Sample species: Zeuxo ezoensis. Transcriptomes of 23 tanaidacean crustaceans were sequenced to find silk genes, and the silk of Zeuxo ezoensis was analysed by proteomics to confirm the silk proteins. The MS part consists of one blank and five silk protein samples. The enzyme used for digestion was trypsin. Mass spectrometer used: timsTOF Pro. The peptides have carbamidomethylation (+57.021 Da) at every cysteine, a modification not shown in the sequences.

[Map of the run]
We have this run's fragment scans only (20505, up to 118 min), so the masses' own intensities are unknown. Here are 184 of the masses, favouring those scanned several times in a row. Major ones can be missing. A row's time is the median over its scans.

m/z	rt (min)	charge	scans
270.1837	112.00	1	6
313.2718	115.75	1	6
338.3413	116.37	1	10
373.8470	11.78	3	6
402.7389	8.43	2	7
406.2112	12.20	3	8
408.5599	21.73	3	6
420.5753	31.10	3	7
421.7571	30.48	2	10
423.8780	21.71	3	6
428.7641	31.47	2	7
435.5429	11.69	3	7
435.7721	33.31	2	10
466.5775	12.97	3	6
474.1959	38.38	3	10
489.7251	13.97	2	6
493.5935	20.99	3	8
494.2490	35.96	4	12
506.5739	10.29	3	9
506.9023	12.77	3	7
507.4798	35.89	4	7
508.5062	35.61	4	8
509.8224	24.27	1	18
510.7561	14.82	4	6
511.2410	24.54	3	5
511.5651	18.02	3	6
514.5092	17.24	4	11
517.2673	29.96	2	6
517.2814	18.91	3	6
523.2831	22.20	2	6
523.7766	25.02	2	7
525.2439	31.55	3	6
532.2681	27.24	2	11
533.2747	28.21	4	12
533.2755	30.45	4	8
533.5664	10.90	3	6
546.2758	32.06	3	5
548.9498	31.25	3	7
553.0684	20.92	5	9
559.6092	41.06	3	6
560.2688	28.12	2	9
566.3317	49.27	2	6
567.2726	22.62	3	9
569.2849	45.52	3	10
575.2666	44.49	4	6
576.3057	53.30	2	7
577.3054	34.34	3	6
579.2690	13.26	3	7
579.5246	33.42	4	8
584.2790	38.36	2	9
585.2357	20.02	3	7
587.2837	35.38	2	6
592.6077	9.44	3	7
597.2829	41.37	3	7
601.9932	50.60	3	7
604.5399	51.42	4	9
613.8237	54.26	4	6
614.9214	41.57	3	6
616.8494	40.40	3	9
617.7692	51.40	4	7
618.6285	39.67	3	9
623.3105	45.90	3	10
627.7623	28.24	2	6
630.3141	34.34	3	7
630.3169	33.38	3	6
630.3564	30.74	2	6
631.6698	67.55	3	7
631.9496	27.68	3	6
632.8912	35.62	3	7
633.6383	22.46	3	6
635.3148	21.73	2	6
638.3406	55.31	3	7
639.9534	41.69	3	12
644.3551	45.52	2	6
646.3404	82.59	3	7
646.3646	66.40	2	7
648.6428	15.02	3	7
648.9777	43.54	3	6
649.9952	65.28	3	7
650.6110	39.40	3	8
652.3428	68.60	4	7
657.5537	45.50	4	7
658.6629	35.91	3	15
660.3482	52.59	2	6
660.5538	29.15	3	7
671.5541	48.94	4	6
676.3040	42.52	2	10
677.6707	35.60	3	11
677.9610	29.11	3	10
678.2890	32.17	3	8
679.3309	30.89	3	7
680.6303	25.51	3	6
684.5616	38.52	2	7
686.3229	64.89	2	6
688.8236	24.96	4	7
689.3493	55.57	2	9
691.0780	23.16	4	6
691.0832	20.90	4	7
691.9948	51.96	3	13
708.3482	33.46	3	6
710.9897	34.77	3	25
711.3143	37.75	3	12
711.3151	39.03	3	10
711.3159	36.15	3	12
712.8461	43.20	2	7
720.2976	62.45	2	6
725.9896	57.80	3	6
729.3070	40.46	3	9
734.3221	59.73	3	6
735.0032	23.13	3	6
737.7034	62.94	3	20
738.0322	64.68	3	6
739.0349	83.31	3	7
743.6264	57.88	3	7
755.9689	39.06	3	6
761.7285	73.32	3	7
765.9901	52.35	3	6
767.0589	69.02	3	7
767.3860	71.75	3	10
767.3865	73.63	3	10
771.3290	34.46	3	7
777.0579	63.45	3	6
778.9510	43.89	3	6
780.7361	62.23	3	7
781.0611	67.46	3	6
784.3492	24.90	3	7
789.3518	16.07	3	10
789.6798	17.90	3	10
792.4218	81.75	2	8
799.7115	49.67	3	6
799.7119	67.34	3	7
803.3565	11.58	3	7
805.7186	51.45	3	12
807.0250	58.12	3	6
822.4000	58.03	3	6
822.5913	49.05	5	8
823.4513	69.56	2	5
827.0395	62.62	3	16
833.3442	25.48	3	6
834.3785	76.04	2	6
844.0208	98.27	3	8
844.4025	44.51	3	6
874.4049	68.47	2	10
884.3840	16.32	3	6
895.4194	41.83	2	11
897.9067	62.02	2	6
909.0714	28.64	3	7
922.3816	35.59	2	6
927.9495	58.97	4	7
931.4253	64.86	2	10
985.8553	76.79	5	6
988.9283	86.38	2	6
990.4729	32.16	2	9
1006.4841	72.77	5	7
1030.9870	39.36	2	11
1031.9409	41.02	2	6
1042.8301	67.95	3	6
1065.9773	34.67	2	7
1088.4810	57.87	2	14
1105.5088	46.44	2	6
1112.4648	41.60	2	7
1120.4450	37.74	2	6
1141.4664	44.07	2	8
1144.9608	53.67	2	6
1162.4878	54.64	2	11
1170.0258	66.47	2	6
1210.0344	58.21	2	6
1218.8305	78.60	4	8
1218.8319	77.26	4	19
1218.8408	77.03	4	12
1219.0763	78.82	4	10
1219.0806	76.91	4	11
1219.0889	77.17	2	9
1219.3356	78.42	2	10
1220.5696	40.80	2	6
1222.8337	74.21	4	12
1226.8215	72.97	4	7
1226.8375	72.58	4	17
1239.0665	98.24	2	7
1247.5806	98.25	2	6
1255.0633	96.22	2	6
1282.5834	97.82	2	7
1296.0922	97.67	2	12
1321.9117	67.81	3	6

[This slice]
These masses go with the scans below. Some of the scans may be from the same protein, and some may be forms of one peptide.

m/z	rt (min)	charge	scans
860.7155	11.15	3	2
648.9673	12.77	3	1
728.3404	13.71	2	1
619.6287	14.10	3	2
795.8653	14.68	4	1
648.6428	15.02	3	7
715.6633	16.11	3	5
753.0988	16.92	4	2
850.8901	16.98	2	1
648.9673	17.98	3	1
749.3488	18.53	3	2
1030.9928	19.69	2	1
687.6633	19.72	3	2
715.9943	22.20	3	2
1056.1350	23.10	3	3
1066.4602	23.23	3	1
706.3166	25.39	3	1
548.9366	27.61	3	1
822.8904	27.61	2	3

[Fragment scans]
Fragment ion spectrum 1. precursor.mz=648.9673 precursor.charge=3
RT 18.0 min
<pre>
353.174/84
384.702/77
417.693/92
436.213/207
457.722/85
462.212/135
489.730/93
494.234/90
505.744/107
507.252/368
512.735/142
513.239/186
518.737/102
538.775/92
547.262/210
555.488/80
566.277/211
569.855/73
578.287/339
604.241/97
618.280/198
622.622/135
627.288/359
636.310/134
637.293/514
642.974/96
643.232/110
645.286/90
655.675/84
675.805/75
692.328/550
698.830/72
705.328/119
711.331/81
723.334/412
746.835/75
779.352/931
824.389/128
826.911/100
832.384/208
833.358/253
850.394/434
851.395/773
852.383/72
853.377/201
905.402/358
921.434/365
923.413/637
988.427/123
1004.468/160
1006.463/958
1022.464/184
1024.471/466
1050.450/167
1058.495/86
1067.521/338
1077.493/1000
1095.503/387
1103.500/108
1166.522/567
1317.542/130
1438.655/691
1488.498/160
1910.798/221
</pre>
Fragment assignments:
436.213: y4
507.252: y5 +A
578.287: y6 +A
692.328: y7 +N
779.352: y8 +S
850.394: y9 +A
921.434: y10 +A
1022.464: y11 +T
547.262: y12++ +A
851.395: y18++
636.310: b6
723.334: b7 +S
852.383: b8 +Q(+0.98)
923.413: b9 +A
462.212: b9++
1024.471: b10 +T
512.735: b10++
1095.503: b11 +A
1166.522: b12 +A
627.288: b13++ +S
1438.655: b15 +NA
832.384: y9-H2O
833.358: y9-NH3
1004.468: y11-H2O
705.328: b7-H2O
353.174: b7-H2O++
417.693: b8-H2O++
905.402: b9-H2O
1006.463: b10-H2O
1077.493: b11-H2O
618.280: b13-H2O++
675.805: b14-NH3++
746.835: b16-NH3++
824.389: a8
642.974: prec-H2O+++
Possible identities:
  SRAYSASQ(+0.98)ATAASNAASSSR	65%

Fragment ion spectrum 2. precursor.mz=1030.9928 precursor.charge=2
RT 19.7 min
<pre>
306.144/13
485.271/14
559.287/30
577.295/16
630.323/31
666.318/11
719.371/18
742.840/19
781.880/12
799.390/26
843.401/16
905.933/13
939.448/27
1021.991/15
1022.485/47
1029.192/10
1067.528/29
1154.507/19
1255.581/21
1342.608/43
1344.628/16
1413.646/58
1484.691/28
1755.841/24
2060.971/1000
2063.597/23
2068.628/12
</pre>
Fragment assignments:
939.448: y9
1255.581: y13
1342.608: y14 +S
1413.646: y15 +A
1484.691: y16 +A
742.840: y16++
799.390: y17++ +L
1755.841: y19 +AS
306.144: b3 +AYA
577.295: b6 +ASL
719.371: b8 +AA
559.287: b6-H2O
630.323: b7-H2O
1021.991: prec-H2O++
1022.485: prec-NH3++
2060.971: prec
Possible identities:
  AYAASLAASTSGASSSSRSNSK	90%

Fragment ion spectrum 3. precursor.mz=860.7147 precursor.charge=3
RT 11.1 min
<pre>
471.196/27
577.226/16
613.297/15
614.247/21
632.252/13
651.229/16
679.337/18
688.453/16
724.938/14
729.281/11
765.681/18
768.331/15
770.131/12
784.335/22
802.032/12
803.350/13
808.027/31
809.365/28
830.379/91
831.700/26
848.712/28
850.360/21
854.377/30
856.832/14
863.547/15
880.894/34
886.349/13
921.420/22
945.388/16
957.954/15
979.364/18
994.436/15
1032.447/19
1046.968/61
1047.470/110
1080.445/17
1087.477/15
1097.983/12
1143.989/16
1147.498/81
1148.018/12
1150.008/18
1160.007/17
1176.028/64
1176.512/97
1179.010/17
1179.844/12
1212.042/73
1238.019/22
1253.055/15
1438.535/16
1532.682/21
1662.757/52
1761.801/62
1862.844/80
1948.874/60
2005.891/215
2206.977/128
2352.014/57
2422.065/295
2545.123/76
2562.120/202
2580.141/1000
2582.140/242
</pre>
Fragment assignments:
679.337: y13++
830.379: y17++
880.894: y18++ +T
1948.874: y20 +ST
2005.891: y21 +G
1046.968: y22++ +S
2206.977: y23 +N
1147.498: y24++ +S
1176.028: y25++ +G
2422.065: y26 +A
808.027: y26+++
831.700: y27+++ +A
632.252: b8
1160.007: b26++
613.297: y12-H2O++
994.436: y21-H2O++
614.247: b8-H2O
1080.445: b24-NH3++
2580.141: prec
1047.470: y22++ isotope
Possible identities:
  SAAGSNSGSTTGASSNTSSSSRAYAASR	90%

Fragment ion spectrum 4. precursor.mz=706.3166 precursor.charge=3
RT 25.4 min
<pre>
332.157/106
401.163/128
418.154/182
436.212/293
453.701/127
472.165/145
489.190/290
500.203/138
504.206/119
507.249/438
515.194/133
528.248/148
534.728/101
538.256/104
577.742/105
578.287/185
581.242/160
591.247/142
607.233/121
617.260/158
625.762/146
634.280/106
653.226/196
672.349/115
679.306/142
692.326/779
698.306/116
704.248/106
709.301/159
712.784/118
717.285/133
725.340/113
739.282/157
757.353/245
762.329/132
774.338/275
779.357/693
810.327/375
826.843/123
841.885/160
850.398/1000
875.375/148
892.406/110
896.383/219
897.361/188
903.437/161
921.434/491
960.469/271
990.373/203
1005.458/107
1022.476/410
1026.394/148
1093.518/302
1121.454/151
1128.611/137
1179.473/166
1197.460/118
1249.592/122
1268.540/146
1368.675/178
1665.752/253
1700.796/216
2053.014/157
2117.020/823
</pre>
Fragment assignments:
436.212: y4
507.249: y5 +A
578.287: y6 +A
692.326: y7 +N
779.357: y8 +S
850.398: y9 +A
921.434: y10 +A
1022.476: y11 +T
1093.518: y12 +A
332.157: y3-NH3
762.329: y8-NH3
1005.458: y11-NH3
538.256: y12-H2O++
841.885: y18-H2O++
634.280: b6-NH3
Possible identities:
  SNSKAYSASQATAASNAASSSR	90%

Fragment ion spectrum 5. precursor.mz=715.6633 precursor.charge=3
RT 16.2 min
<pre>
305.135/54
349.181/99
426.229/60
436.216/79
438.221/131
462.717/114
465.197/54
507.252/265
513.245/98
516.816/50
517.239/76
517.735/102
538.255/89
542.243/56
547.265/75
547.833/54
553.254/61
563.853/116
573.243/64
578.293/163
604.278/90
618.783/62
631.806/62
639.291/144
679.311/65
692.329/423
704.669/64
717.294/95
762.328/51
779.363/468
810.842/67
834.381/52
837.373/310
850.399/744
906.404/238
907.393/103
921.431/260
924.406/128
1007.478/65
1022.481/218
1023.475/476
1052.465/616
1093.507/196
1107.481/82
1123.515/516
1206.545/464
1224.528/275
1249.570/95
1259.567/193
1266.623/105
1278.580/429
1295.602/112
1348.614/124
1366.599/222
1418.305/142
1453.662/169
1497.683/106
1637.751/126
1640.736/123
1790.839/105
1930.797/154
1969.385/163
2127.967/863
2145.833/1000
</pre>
Fragment assignments:
349.181: y3 +SSR
436.216: y4 +S
507.252: y5 +A
578.293: y6 +A
692.329: y7 +N
779.363: y8 +S
850.399: y9 +A
921.431: y10 +A
1022.481: y11 +T
1093.507: y12 +A
547.265: y12++
679.311: b6
837.373: b8 +SA
924.406: b9 +S
462.717: b9++
1052.465: b10 +Q
1123.515: b11 +A
1295.602: b13 +TA
1453.662: b15 +AS
762.328: y8-NH3
538.255: y12-H2O++
906.404: b9-H2O
907.393: b9-NH3
517.735: b10-H2O++
553.254: b11-H2O++
1206.545: b12-H2O
604.278: b12-NH3++
1278.580: b13-NH3
639.291: b13-H2O++
1348.614: b14-H2O
Possible identities:
  SNSRAYSASQATAASNAASSSR	99%

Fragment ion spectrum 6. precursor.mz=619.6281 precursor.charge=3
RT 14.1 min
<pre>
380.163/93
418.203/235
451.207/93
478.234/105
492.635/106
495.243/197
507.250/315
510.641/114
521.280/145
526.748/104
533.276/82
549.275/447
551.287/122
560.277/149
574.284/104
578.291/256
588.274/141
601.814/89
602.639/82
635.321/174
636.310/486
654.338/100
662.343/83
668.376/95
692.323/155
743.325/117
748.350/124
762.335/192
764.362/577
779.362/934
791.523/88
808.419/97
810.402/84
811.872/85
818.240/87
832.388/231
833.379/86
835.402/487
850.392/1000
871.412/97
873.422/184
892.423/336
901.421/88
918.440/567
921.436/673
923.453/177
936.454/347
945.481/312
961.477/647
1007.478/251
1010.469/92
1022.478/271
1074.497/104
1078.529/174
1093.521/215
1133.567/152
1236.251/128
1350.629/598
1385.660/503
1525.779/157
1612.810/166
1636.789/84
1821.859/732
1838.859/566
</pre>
Against scan 5, the neutral mass is about 288.11 Da lighter. Recurring here: scan 5's y5, y6, y7, y8, y9, y10, y11 and y12. Shifted by that mass: that scan's b8 to 549.275 (b5 here), b9 to 636.310 (b6 here), b10 to 764.362 (b7 here), b11 to 835.402 (b8 here), b13 to 1007.478 (b10 here).
Fragment assignments:
507.250: y5
578.291: y6 +A
692.323: y7 +N
779.362: y8 +S
850.392: y9 +A
921.436: y10 +A
1022.478: y11 +T
1093.521: y12 +A
478.234: b4
549.275: b5 +A
636.310: b6 +S
764.362: b7 +Q
835.402: b8 +A
418.203: b8++
936.454: b9 +T
1007.478: b10 +A
1078.529: b11 +A
1350.629: b14 +SNA
560.277: y6-H2O
762.335: y8-NH3
832.388: y9-H2O
833.379: y9-NH3
918.440: b9-H2O
495.243: b10-H2O++
574.284: b12-H2O++
521.280: a5
Possible identities:
  RAYSASQATAASNAASSSR	99%

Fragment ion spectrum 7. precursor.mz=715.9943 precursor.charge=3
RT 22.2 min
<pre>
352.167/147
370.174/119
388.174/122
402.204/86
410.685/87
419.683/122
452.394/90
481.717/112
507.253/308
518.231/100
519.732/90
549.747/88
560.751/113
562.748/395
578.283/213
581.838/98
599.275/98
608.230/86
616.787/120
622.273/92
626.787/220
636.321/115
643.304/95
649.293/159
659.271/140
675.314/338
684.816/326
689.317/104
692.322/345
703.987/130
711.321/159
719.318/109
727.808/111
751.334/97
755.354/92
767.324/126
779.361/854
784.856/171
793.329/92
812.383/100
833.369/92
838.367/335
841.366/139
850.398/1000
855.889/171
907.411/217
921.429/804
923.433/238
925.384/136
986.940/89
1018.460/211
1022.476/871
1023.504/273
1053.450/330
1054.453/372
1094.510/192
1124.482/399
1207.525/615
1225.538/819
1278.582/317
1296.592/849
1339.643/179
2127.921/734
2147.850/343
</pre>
Against scan 5, the neutral mass is about 0.99 Da heavier. Shared peaks include scan 5's y5, y6, y7, y8, y9, y10 and y11. Shifted by that mass: that scan's b8 to 838.367, b9 to 925.384, b10 to 1053.450, b13 to 1296.592.
Fragment assignments:
507.253: y5
578.283: y6 +A
692.322: y7 +N
779.361: y8 +S
850.398: y9 +A
921.429: y10 +A
1022.476: y11 +T
767.324: b7
838.367: b8 +A
419.683: b8++
925.384: b9 +S
1053.450: b10 +Q
1124.482: b11 +A
562.748: b11++
1225.538: b12 +T
1296.592: b13 +A
784.856: b16++ +ASN
855.889: b18++ +AA
675.314: y7-NH3
833.369: y9-NH3
410.685: b8-H2O++
518.231: b10-H2O++
1207.525: b12-H2O
1278.582: b13-H2O
719.318: b15-NH3++
1054.453: b10 isotope
Possible identities:
  SN(+0.98)SRAYSASQATAASNAASSSR	90%

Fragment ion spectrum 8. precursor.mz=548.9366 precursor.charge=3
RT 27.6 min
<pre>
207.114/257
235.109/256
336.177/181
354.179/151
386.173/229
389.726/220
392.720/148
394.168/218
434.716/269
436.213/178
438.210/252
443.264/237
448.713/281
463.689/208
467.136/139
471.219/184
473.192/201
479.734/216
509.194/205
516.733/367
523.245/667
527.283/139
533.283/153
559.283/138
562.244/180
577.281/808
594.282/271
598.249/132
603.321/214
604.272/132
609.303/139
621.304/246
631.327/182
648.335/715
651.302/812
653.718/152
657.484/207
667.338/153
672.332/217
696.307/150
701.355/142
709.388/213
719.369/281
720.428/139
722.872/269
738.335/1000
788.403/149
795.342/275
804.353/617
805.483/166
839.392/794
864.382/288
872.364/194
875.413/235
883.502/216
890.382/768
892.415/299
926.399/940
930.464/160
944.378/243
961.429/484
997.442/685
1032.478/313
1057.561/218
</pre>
Fragment assignments:
436.213: y4
523.245: y5 +S
594.282: y6 +A
651.302: y7 +G
738.335: y8 +S
997.442: y11 +AST
235.109: b2 +AY
648.335: b7
719.369: b8 +A
559.283: b6-H2O
701.355: b8-H2O
207.114: a2
Possible identities:
  AYAASLAASTSGASSSSR	90%

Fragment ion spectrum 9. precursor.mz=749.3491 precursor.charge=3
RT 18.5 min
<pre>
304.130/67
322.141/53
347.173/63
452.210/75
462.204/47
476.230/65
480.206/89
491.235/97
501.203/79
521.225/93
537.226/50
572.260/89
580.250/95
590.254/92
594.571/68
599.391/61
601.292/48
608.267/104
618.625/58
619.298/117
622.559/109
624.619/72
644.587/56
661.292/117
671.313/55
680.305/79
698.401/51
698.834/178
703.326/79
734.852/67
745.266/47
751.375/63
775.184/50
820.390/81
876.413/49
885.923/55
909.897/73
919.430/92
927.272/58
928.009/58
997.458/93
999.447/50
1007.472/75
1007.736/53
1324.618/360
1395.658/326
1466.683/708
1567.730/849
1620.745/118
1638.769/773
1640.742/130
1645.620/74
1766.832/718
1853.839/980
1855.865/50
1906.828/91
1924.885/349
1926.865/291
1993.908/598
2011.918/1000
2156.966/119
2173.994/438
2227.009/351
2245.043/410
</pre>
Fragment assignments:
491.235: y10++
619.298: y13++ +NAA
1324.618: y14 +S
1395.658: y15 +A
1466.683: y16 +A
1567.730: y17 +T
1638.769: y18 +A
1766.832: y19 +Q
1853.839: y20 +S
1924.885: y21 +A
2011.918: y22 +S
671.313: y22+++
322.141: b3 +AYS
480.206: b5 +AS
608.267: b6 +Q
876.413: y9-H2O
1620.745: y18-H2O
1993.908: y22-H2O
997.458: y22-H2O++
2156.966: y23-H2O
304.130: b3-H2O
462.204: b5-H2O
590.254: b6-H2O
661.292: b7-H2O
452.210: a5
Possible identities:
  AYSASQATAASNAASSSRSASGSR	90%

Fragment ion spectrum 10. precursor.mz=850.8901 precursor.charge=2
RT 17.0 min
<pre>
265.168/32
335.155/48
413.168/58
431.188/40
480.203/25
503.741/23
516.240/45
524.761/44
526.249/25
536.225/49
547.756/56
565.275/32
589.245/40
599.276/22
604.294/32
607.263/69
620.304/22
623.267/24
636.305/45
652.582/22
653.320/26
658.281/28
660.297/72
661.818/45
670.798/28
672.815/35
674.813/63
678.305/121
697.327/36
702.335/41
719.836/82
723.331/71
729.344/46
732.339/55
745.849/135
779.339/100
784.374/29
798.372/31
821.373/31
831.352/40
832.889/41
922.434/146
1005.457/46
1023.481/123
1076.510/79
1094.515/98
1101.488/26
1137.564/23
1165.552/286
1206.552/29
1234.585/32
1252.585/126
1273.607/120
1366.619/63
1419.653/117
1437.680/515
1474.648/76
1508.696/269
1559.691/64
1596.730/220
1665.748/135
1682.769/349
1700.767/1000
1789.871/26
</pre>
Fragment assignments:
335.155: y4
536.225: y6 +SN
607.263: y7 +A
678.305: y8 +A
779.339: y9 +T
565.275: b5
636.305: b6 +A
723.331: b7 +S
922.434: b9 +QA
1023.481: b10 +T
1094.515: b11 +A
547.756: b11++
1165.552: b12 +A
1252.585: b13 +S
1366.619: b14 +N
1437.680: b15 +A
1508.696: b16 +A
798.372: b17++ +S
431.188: y5-H2O
589.245: y7-H2O
660.297: y8-H2O
1596.730: y17-NH3
1005.457: b10-H2O
503.741: b10-NH3++
1076.510: b11-H2O
1234.585: b13-H2O
674.813: b14-H2O++
1419.653: b15-H2O
745.849: b16-H2O++
1137.564: a12
1700.767: prec
Possible identities:
  SRAYSASQATAASNAASS	99%

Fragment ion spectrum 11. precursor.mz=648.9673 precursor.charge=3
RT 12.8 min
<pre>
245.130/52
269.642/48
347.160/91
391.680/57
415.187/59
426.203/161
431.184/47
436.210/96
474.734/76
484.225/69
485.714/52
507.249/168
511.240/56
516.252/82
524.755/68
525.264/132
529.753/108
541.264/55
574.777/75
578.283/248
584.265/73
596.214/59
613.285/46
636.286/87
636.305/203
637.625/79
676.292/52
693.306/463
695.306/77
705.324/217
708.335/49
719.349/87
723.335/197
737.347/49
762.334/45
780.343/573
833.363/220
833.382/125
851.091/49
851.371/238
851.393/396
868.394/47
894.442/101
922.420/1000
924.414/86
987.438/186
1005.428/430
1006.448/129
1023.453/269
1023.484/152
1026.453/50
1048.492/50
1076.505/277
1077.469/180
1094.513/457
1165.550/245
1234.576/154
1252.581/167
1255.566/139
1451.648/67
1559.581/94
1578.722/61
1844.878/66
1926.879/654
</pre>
Compared with scan 6, this peptide measures about 88.02 Da heavier. The peaks in common include that scan's y5 and y6. Shifted by that mass: scan 6's y7 to 780.343 (y8 here).
Fragment assignments:
436.210: y4
507.249: y5 +A
578.283: y6 +A
693.306: y7 +N(+0.98)
347.160: y7++
780.343: y8 +S
851.371: y9 +A
1023.453: y11 +TA
636.305: b6
723.335: b7 +S
851.393: b8 +Q
426.203: b8++
922.420: b9 +A
1023.484: b10 +T
1094.513: b11 +A
1165.550: b12 +A
1252.581: b13 +S
676.292: y7-NH3
762.334: y8-H2O
833.363: y9-H2O
1077.469: y12-NH3
705.324: b7-H2O
833.382: b8-H2O
1006.448: b10-NH3
1076.505: b11-H2O
1234.576: b13-H2O
1578.722: b17-H2O
Possible identities:
  SRAYSASQATAASN(+0.98)AASSSR	99%

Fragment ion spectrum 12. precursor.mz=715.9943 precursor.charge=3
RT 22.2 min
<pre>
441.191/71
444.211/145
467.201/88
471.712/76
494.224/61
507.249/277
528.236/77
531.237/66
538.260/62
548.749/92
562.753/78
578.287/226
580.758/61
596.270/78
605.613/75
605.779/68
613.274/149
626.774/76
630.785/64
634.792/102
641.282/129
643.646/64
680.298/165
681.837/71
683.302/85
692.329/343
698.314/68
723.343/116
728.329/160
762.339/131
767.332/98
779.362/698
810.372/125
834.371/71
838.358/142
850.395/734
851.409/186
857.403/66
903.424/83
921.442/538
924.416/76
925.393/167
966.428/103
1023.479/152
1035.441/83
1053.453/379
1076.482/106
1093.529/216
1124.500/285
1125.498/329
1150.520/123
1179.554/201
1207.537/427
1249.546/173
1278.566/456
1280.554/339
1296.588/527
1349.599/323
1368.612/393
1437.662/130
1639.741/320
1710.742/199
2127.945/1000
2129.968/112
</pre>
The same precursor as scan 7 and at about the same time. The peaks in common include that scan's b11++, b13, y5, y6, y7, y8, y9 and y10.
Fragment assignments:
507.249: y5
578.287: y6 +A
692.329: y7 +N
779.362: y8 +S
850.395: y9 +A
921.442: y10 +A
1093.529: y12 +AT
680.298: b6
767.332: b7 +S
838.358: b8 +A
925.393: b9 +S
1053.453: b10 +Q
1124.500: b11 +A
562.753: b11++
613.274: b12++ +T
1296.588: b13 +A
1639.741: b17
1710.742: b18 +A
762.339: y8-NH3
903.424: y10-H2O
1076.482: y12-NH3
538.260: y12-H2O++
1035.441: b10-H2O
1207.537: b12-H2O
1278.566: b13-H2O
1349.599: b14-H2O
810.372: a8
1125.498: b11 isotope
Possible identities:
  SN(+0.98)SRAYSASQATAASNAASSSR	90%

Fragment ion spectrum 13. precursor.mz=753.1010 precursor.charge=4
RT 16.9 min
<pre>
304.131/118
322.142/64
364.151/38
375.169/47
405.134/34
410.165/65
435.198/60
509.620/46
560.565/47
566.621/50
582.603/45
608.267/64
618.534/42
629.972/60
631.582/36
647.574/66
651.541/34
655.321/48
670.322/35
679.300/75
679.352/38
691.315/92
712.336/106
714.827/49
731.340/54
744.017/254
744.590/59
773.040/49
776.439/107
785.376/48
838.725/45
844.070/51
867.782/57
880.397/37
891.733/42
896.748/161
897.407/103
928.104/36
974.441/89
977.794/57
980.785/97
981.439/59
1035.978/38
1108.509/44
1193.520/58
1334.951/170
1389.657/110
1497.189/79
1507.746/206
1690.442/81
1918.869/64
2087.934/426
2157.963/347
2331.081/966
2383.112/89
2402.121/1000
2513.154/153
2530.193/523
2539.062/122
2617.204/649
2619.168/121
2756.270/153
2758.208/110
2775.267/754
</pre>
Compared with scan 9, this peptide measures about 763.35 Da heavier. Shared peaks include that scan's b3 and b6. Moved by the same mass: scan 9's y14 to 2087.934 (y22 here), y17 to 2331.081 (y25 here), y18 to 2402.121 (y26 here), y19 to 2530.193 (y27 here), y20 to 2617.204 (y28 here).
Fragment assignments:
2087.934: y22
744.017: y24+++ +AA
2331.081: y25 +T
2402.121: y26 +A
2530.193: y27 +Q
844.070: y27+++
2617.204: y28 +S
896.748: y29+++ +A
2775.267: y30 +S
322.142: b3 +AYS
608.267: b6 +ASQ
679.300: b7 +A
655.321: y14-H2O++
1035.978: y22-NH3++
2513.154: y27-NH3
2758.208: y30-NH3
304.131: b3-H2O
375.169: b4-H2O
Possible identities:
  AYSASQATAASNAASSSRSASGSRASSSSTSR	90%

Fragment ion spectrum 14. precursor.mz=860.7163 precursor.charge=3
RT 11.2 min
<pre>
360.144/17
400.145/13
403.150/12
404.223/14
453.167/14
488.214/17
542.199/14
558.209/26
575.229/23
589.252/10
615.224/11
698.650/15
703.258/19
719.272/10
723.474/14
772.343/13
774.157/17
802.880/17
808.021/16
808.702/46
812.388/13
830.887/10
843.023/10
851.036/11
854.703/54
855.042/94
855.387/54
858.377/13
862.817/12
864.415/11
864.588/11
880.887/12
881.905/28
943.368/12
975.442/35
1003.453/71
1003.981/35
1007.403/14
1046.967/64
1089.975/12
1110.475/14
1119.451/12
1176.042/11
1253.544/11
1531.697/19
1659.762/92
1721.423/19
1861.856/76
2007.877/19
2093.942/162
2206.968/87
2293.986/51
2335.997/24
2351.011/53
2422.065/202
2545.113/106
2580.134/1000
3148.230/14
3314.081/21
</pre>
Same precursor as scan 3 and at about the same time. Recurring here: scan 3's y22++, y23, y25++, y26 and y26+++.
Fragment assignments:
404.223: y4
1531.697: y15
1659.762: y17 +GA
1861.856: y19 +TT
1003.453: y21++ +GS
1046.967: y22++ +S
2206.968: y23 +N
2293.986: y24 +S
2351.011: y25 +G
1176.042: y25++
2422.065: y26 +A
808.021: y26+++
488.214: b6
575.229: b7 +S
864.415: y8-NH3
558.209: b7-NH3
615.224: b8-NH3
1119.451: b14-NH3
854.703: prec-H2O+++
855.042: prec-NH3+++
2580.134: prec
Possible identities:
  SAAGSNSGSTTGASSNTSSSSRAYAASR	90%

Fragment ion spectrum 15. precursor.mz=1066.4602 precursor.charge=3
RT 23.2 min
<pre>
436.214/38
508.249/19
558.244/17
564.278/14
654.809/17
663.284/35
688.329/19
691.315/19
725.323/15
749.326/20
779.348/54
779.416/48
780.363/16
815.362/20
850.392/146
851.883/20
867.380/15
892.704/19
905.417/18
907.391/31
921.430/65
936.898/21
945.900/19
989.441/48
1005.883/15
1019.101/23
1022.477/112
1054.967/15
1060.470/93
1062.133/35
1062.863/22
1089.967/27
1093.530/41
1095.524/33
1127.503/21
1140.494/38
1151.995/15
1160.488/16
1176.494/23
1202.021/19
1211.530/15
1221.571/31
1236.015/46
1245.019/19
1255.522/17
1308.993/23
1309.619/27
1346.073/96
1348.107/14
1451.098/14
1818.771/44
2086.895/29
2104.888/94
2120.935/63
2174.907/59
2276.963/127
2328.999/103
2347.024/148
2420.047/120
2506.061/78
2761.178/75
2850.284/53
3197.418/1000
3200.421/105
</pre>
Fragment assignments:
436.214: y4
779.348: y8
850.392: y9 +A
921.430: y10 +A
1022.477: y11 +T
1093.530: y12 +A
1221.571: y13 +Q
654.809: y14++ +S
815.362: y17++ +YSA
663.284: b8
749.326: b16++
1818.771: b19 +AYS
2104.888: b22 +ASQ
2276.963: b24 +AT
2506.061: b27 +AAS
1346.073: b29++ +NA
725.323: y16-NH3++
558.244: b7-H2O
936.898: b20-NH3++
2086.895: b22-H2O
1245.019: b27-NH3++
1060.470: prec-H2O+++
Possible identities:
  AASTSSASSSSRSNSEAYSASQATAASNAASSSR	90%

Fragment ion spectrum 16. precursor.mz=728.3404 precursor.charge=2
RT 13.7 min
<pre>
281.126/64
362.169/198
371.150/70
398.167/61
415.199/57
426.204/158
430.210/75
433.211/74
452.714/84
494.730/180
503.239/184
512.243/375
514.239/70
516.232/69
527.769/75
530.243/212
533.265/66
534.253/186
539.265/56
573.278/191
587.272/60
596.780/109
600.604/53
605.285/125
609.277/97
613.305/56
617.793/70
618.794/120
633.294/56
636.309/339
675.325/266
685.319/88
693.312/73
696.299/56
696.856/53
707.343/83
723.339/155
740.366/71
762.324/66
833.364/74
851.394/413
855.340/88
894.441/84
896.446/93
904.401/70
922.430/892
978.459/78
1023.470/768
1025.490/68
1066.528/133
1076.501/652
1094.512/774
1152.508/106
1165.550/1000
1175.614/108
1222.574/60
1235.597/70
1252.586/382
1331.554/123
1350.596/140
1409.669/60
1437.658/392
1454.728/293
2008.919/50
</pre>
Relative to scan 10, this peptide measures about 245.10 Da lighter. Shared peaks include that scan's b6, b7, b9, b10, b11, b12 and b13. Moved by the same mass: scan 10's y7 to 362.169 (y4 here), y8 to 433.211 (y5 here), y9 to 534.253 (y6 here).
Fragment assignments:
362.169: y4
433.211: y5 +A
534.253: y6 +T
605.285: y7 +A
978.459: y11
636.309: b6
723.339: b7 +S
851.394: b8 +Q
426.204: b8++
922.430: b9 +A
1023.470: b10 +T
512.243: b10++
1094.512: b11 +A
1165.550: b12 +A
1252.586: b13 +S
415.199: y5-H2O
516.232: y6-H2O
587.272: y7-H2O
452.714: b9-H2O++
503.239: b10-H2O++
1076.501: b11-H2O
617.793: b13-H2O++
894.441: a9
1066.528: a11
Possible identities:
  SRAYSASQATAASNA	99%

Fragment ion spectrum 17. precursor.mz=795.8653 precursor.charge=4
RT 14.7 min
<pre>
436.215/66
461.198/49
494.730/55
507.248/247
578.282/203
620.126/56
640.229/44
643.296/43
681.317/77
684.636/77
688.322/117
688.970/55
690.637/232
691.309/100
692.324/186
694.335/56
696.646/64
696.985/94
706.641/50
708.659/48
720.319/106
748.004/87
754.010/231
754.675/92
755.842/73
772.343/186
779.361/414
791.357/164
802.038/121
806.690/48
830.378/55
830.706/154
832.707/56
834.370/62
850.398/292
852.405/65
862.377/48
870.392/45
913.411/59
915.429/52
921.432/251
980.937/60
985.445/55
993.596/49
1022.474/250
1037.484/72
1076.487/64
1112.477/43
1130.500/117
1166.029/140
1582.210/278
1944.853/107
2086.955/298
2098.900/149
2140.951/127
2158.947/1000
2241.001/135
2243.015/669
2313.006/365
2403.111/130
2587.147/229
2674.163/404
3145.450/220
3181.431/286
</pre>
Compared with scan 5, the neutral mass is about 1035.46 Da heavier. Shared peaks include that scan's y4, y5, y6, y7, y8, y9, y10 and y11. Shifted by that mass: that scan's b11 to 2158.947 (b23 here).
Fragment assignments:
436.215: y4
507.248: y5 +A
578.282: y6 +A
692.324: y7 +N
779.361: y8 +S
850.398: y9 +A
921.432: y10 +A
1022.474: y11 +T
461.198: b6
696.646: b22+++
2158.947: b23 +A
720.319: b23+++
1130.500: b24++ +T
754.010: b24+++
1166.029: b25++ +A
830.378: b27+++ +AS
2674.163: b29 +NA
1076.487: y12-NH3
681.317: y15-H2O++
2140.951: b23-H2O
2243.015: b24-NH3
2313.006: b25-H2O
791.357: prec-H2O++++
696.985: b22+++ isotope
830.706: b27+++ isotope
Possible identities:
  AASSSGASSSSRSNSRAYSASQATAASNAASSSR	90%

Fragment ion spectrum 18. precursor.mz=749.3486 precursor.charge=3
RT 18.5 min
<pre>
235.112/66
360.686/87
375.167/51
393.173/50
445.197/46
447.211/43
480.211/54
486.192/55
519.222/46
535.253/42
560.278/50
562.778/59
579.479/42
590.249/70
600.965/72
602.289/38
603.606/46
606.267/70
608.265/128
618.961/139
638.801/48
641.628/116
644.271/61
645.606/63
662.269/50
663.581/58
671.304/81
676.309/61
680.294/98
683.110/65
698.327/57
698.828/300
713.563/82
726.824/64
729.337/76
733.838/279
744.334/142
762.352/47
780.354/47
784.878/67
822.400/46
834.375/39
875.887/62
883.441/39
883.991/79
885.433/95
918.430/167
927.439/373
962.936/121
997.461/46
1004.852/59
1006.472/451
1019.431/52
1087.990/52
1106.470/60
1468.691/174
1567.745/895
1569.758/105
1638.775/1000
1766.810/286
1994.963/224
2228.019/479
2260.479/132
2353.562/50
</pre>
The same precursor as scan 9 and at about the same time. Shared peaks include that scan's b5, b6, y17, y18 and y19.
Fragment assignments:
360.686: y7++
698.327: y15++
733.838: y16++ +A
1567.745: y17 +T
1638.775: y18 +A
1766.810: y19 +Q
927.439: y20++ +S
1006.472: y22++ +SA
1087.990: y23++ +Y
235.112: b2 +AY
393.173: b4 +SA
480.211: b5 +S
608.265: b6 +Q
780.354: b8 +AT
918.430: y20-H2O++
997.461: y22-H2O++
375.167: b4-H2O
590.249: b6-H2O
662.269: b7-NH3
762.352: b8-H2O
834.375: b9-NH3
1106.470: b12-NH3
Possible identities:
  AYSASQATAASNAASSSRSASGSR	90%

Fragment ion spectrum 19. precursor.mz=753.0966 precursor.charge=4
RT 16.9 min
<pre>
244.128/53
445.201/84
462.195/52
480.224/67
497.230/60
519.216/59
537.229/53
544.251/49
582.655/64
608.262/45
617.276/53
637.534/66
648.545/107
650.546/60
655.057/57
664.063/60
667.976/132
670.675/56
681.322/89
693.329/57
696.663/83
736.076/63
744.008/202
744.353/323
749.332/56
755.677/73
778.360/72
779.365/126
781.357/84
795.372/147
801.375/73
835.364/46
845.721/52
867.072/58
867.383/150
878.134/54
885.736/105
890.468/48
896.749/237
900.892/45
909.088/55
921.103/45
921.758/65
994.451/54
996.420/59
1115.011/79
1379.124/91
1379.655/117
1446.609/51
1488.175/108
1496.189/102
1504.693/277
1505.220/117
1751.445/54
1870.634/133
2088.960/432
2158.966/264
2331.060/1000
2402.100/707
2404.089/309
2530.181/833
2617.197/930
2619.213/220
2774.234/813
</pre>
Same precursor as scan 13 and at about the same time. The peaks in common include that scan's b6, y24+++, y25, y26, y27, y28 and y29+++.
Fragment assignments:
696.663: y22+++
2158.966: y23 +A
744.008: y24+++ +A
2331.060: y25 +T
2402.100: y26 +A
801.375: y26+++
2530.181: y27 +Q
2617.197: y28 +S
896.749: y29+++ +A
608.262: b6
1379.124: y30-H2O++
462.195: b5-H2O
244.128: internal ATA
Possible identities:
  AYSASQATAASNAASSSRSASGSRASSSSTSR	90%

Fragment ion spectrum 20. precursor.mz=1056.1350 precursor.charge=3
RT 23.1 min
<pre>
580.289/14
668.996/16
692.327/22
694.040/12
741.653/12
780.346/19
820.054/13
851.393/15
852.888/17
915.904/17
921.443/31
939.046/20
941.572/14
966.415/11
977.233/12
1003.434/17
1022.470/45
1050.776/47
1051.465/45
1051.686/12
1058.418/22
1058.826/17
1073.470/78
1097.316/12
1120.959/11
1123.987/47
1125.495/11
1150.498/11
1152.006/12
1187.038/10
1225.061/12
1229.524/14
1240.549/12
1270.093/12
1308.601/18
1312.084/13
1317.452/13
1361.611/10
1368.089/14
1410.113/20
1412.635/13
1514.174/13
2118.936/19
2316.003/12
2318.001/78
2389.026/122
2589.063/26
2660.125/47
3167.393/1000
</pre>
Against scan 4, the neutral mass is about 1049.46 Da heavier. The peaks in common include scan 4's y7, y10 and y11.
Fragment assignments:
692.327: y7
921.443: y10 +AAS
1022.470: y11 +T
1308.601: y14 +SQA
Possible identities:
  AASTSGASSSSRSNSKAYSASQATAASNAASSSR	60%

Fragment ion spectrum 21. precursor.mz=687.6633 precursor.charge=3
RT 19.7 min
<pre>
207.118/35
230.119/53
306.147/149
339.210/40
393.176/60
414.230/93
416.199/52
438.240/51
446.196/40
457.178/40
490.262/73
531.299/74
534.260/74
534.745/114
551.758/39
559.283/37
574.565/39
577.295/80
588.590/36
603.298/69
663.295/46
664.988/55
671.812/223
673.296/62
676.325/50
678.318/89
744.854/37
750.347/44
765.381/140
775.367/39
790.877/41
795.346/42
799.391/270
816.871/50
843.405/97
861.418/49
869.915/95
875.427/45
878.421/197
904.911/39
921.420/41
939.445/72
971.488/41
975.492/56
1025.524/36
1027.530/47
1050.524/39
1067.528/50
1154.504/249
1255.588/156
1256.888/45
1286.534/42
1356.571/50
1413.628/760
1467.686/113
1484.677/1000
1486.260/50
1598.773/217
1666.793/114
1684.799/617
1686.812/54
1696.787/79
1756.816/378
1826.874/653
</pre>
Same neutral mass as scan 2, at another charge and at about the same time. Shared peaks include that scan's b3, b6, y9, y13, y16 and y17++.
Fragment assignments:
765.381: y7
939.445: y9 +SS
534.260: y11++ +GA
1255.588: y13 +TS
671.812: y14++ +S
1484.677: y16 +AA
799.391: y17++ +L
1684.799: y18 +S
878.421: y19++ +A
1826.874: y20 +A
306.147: b3 +AYA
577.295: b6 +ASL
663.295: y14-NH3++
790.877: y17-NH3++
1666.793: y18-H2O
869.915: y19-NH3++
446.196: b5-H2O
559.283: b6-H2O
1696.787: b19-NH3
393.176: internal YAAS
Possible identities:
  AYAASLAASTSGASSSSRSNSK	90%

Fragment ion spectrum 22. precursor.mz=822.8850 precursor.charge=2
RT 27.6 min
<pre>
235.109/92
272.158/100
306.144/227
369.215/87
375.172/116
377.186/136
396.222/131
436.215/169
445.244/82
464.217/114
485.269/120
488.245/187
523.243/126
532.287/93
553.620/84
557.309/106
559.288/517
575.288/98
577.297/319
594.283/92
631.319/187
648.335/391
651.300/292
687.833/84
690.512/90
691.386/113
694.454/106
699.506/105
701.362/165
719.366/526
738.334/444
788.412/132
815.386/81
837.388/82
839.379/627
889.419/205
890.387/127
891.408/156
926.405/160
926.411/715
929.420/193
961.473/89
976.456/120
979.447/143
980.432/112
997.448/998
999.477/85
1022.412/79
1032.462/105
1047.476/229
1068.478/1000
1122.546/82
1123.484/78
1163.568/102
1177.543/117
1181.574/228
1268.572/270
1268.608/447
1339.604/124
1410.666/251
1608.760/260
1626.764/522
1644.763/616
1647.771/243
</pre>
The same neutral mass as scan 8, in a different charge state and at about the same time. Shared peaks include scan 8's b7, b8, y4, y5, y6, y7, y8 and y11.
Fragment assignments:
436.215: y4
523.243: y5 +S
594.283: y6 +A
651.300: y7 +G
738.334: y8 +S
839.379: y9 +T
926.411: y10 +S
997.448: y11 +A
1068.478: y12 +A
1181.574: y13 +L
1268.608: y14 +S
1410.666: y16 +AA
235.109: b2 +AY
306.144: b3 +A
377.186: b4 +A
464.217: b5 +S
577.297: b6 +L
648.335: b7 +A
719.366: b8 +A
1122.546: b13
979.447: y11-H2O
980.432: y11-NH3
1163.568: y13-H2O
559.288: b6-H2O
701.362: b8-H2O
976.456: b11-H2O
272.158: internal ASL
Possible identities:
  AYAASLAASTSGASSSSR	99%

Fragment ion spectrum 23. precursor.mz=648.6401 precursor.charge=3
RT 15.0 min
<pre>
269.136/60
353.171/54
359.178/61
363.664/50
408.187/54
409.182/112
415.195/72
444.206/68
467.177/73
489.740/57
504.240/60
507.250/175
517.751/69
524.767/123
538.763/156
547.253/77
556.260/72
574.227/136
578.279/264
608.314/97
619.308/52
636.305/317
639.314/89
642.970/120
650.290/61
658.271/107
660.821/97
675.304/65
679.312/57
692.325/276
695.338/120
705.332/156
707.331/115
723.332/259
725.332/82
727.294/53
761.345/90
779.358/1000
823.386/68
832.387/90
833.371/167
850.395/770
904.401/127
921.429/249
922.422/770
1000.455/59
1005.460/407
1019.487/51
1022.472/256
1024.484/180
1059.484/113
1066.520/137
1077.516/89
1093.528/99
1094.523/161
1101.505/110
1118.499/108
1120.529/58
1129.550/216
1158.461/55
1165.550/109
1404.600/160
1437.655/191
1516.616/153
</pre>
Relative to scan 11, this peptide measures about 0.98 Da lighter. The peaks in common include that scan's b6, b7, b9, b11, b12, y5 and y6. Shifted by that mass: that scan's y7 to 692.325, y8 to 779.358, y9 to 850.395, y11 to 1022.472.
Fragment assignments:
507.250: y5
578.279: y6 +A
692.325: y7 +N
779.358: y8 +S
850.395: y9 +A
921.429: y10 +A
1022.472: y11 +T
1093.528: y12 +A
636.305: b6
723.332: b7 +S
922.422: b9 +QA
1094.523: b11 +TA
1165.550: b12 +A
1437.655: b15 +SNA
675.304: y7-NH3
761.345: y8-H2O
832.387: y9-H2O
833.371: y9-NH3
904.401: y10-NH3
725.332: y16-NH3++
547.253: b5-H2O
705.332: b7-H2O
353.171: b7-H2O++
1005.460: b10-H2O
538.763: b11-H2O++
608.314: a6
695.338: a7
1066.520: a11
642.970: prec-NH3+++
Possible identities:
  SRAYSASQATAASNAASSSR	99%

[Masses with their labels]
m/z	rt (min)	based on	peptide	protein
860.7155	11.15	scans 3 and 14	SAAGSNSGSTTGASSNTSSSSRAYAASR	Fibroin 2A (A0A8K1SRZ6)
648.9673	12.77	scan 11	SRAYSASQATAASN(+0.98)AASSSR	Fibroin 2A (A0A8K1SRZ6)
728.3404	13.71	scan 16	SRAYSASQATAASNA	Fibroin 2A (A0A8K1SRZ6)
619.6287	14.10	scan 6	RAYSASQATAASNAASSSR	Fibroin 2A (A0A8K1SRZ6)
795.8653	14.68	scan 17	AASSSGASSSSRSNSRAYSASQATAASNAASSSR	Fibroin 2A (A0A8K1SRZ6)
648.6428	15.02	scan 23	SRAYSASQATAASNAASSSR	Fibroin 2A (A0A8K1SRZ6)
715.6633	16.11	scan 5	SNSRAYSASQATAASNAASSSR	Fibroin 2A (A0A8K1SRZ6)
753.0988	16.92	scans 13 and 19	AYSASQATAASNAASSSRSASGSRASSSSTSR	Fibroin 2A (A0A8K1SRZ6)
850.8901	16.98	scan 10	SRAYSASQATAASNAASS	Fibroin 2A (A0A8K1SRZ6)
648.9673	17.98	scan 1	SRAYSASQ(+0.98)ATAASNAASSSR (uncertain)	Fibroin 2A (A0A8K1SRZ6), if the peptide is right
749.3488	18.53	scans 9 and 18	AYSASQATAASNAASSSRSASGSR	Fibroin 2A (A0A8K1SRZ6)
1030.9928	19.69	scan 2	AYAASLAASTSGASSSSRSNSK	Fibroin 2A (A0A8K1SRZ6)
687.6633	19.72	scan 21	AYAASLAASTSGASSSSRSNSK	Fibroin 2A (A0A8K1SRZ6)
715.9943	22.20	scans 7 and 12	SN(+0.98)SRAYSASQATAASNAASSSR	Fibroin 2A (A0A8K1SRZ6)
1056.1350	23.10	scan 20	AASTSGASSSSRSNSKAYSASQATAASNAASSSR (uncertain)	Fibroin 2A (A0A8K1SRZ6), if the peptide is right
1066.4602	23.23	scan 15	AASTSSASSSSRSNSEAYSASQATAASNAASSSR	Fibroin 2A (A0A8K1SRZ6)
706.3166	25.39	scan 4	SNSKAYSASQATAASNAASSSR	Fibroin 2A (A0A8K1SRZ6)
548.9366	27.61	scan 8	AYAASLAASTSGASSSSR	Fibroin 2A (A0A8K1SRZ6)
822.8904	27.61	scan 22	AYAASLAASTSGASSSSR	Fibroin 2A (A0A8K1SRZ6)

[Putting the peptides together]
- Scans 2, 3, 4, 5, 6, 7, 8, 9, 10, 11, 12, 13, 14, 15, 16, 17, 18, 19, 21, 22 and 23: 13 peptides of Fibroin 2A (A0A8K1SRZ6, Zeuxo ezoensis). These scans cover residues 786-847, 884-937 and 966-999 of its 1909 residues. Scans 1 and 20 may belong here too.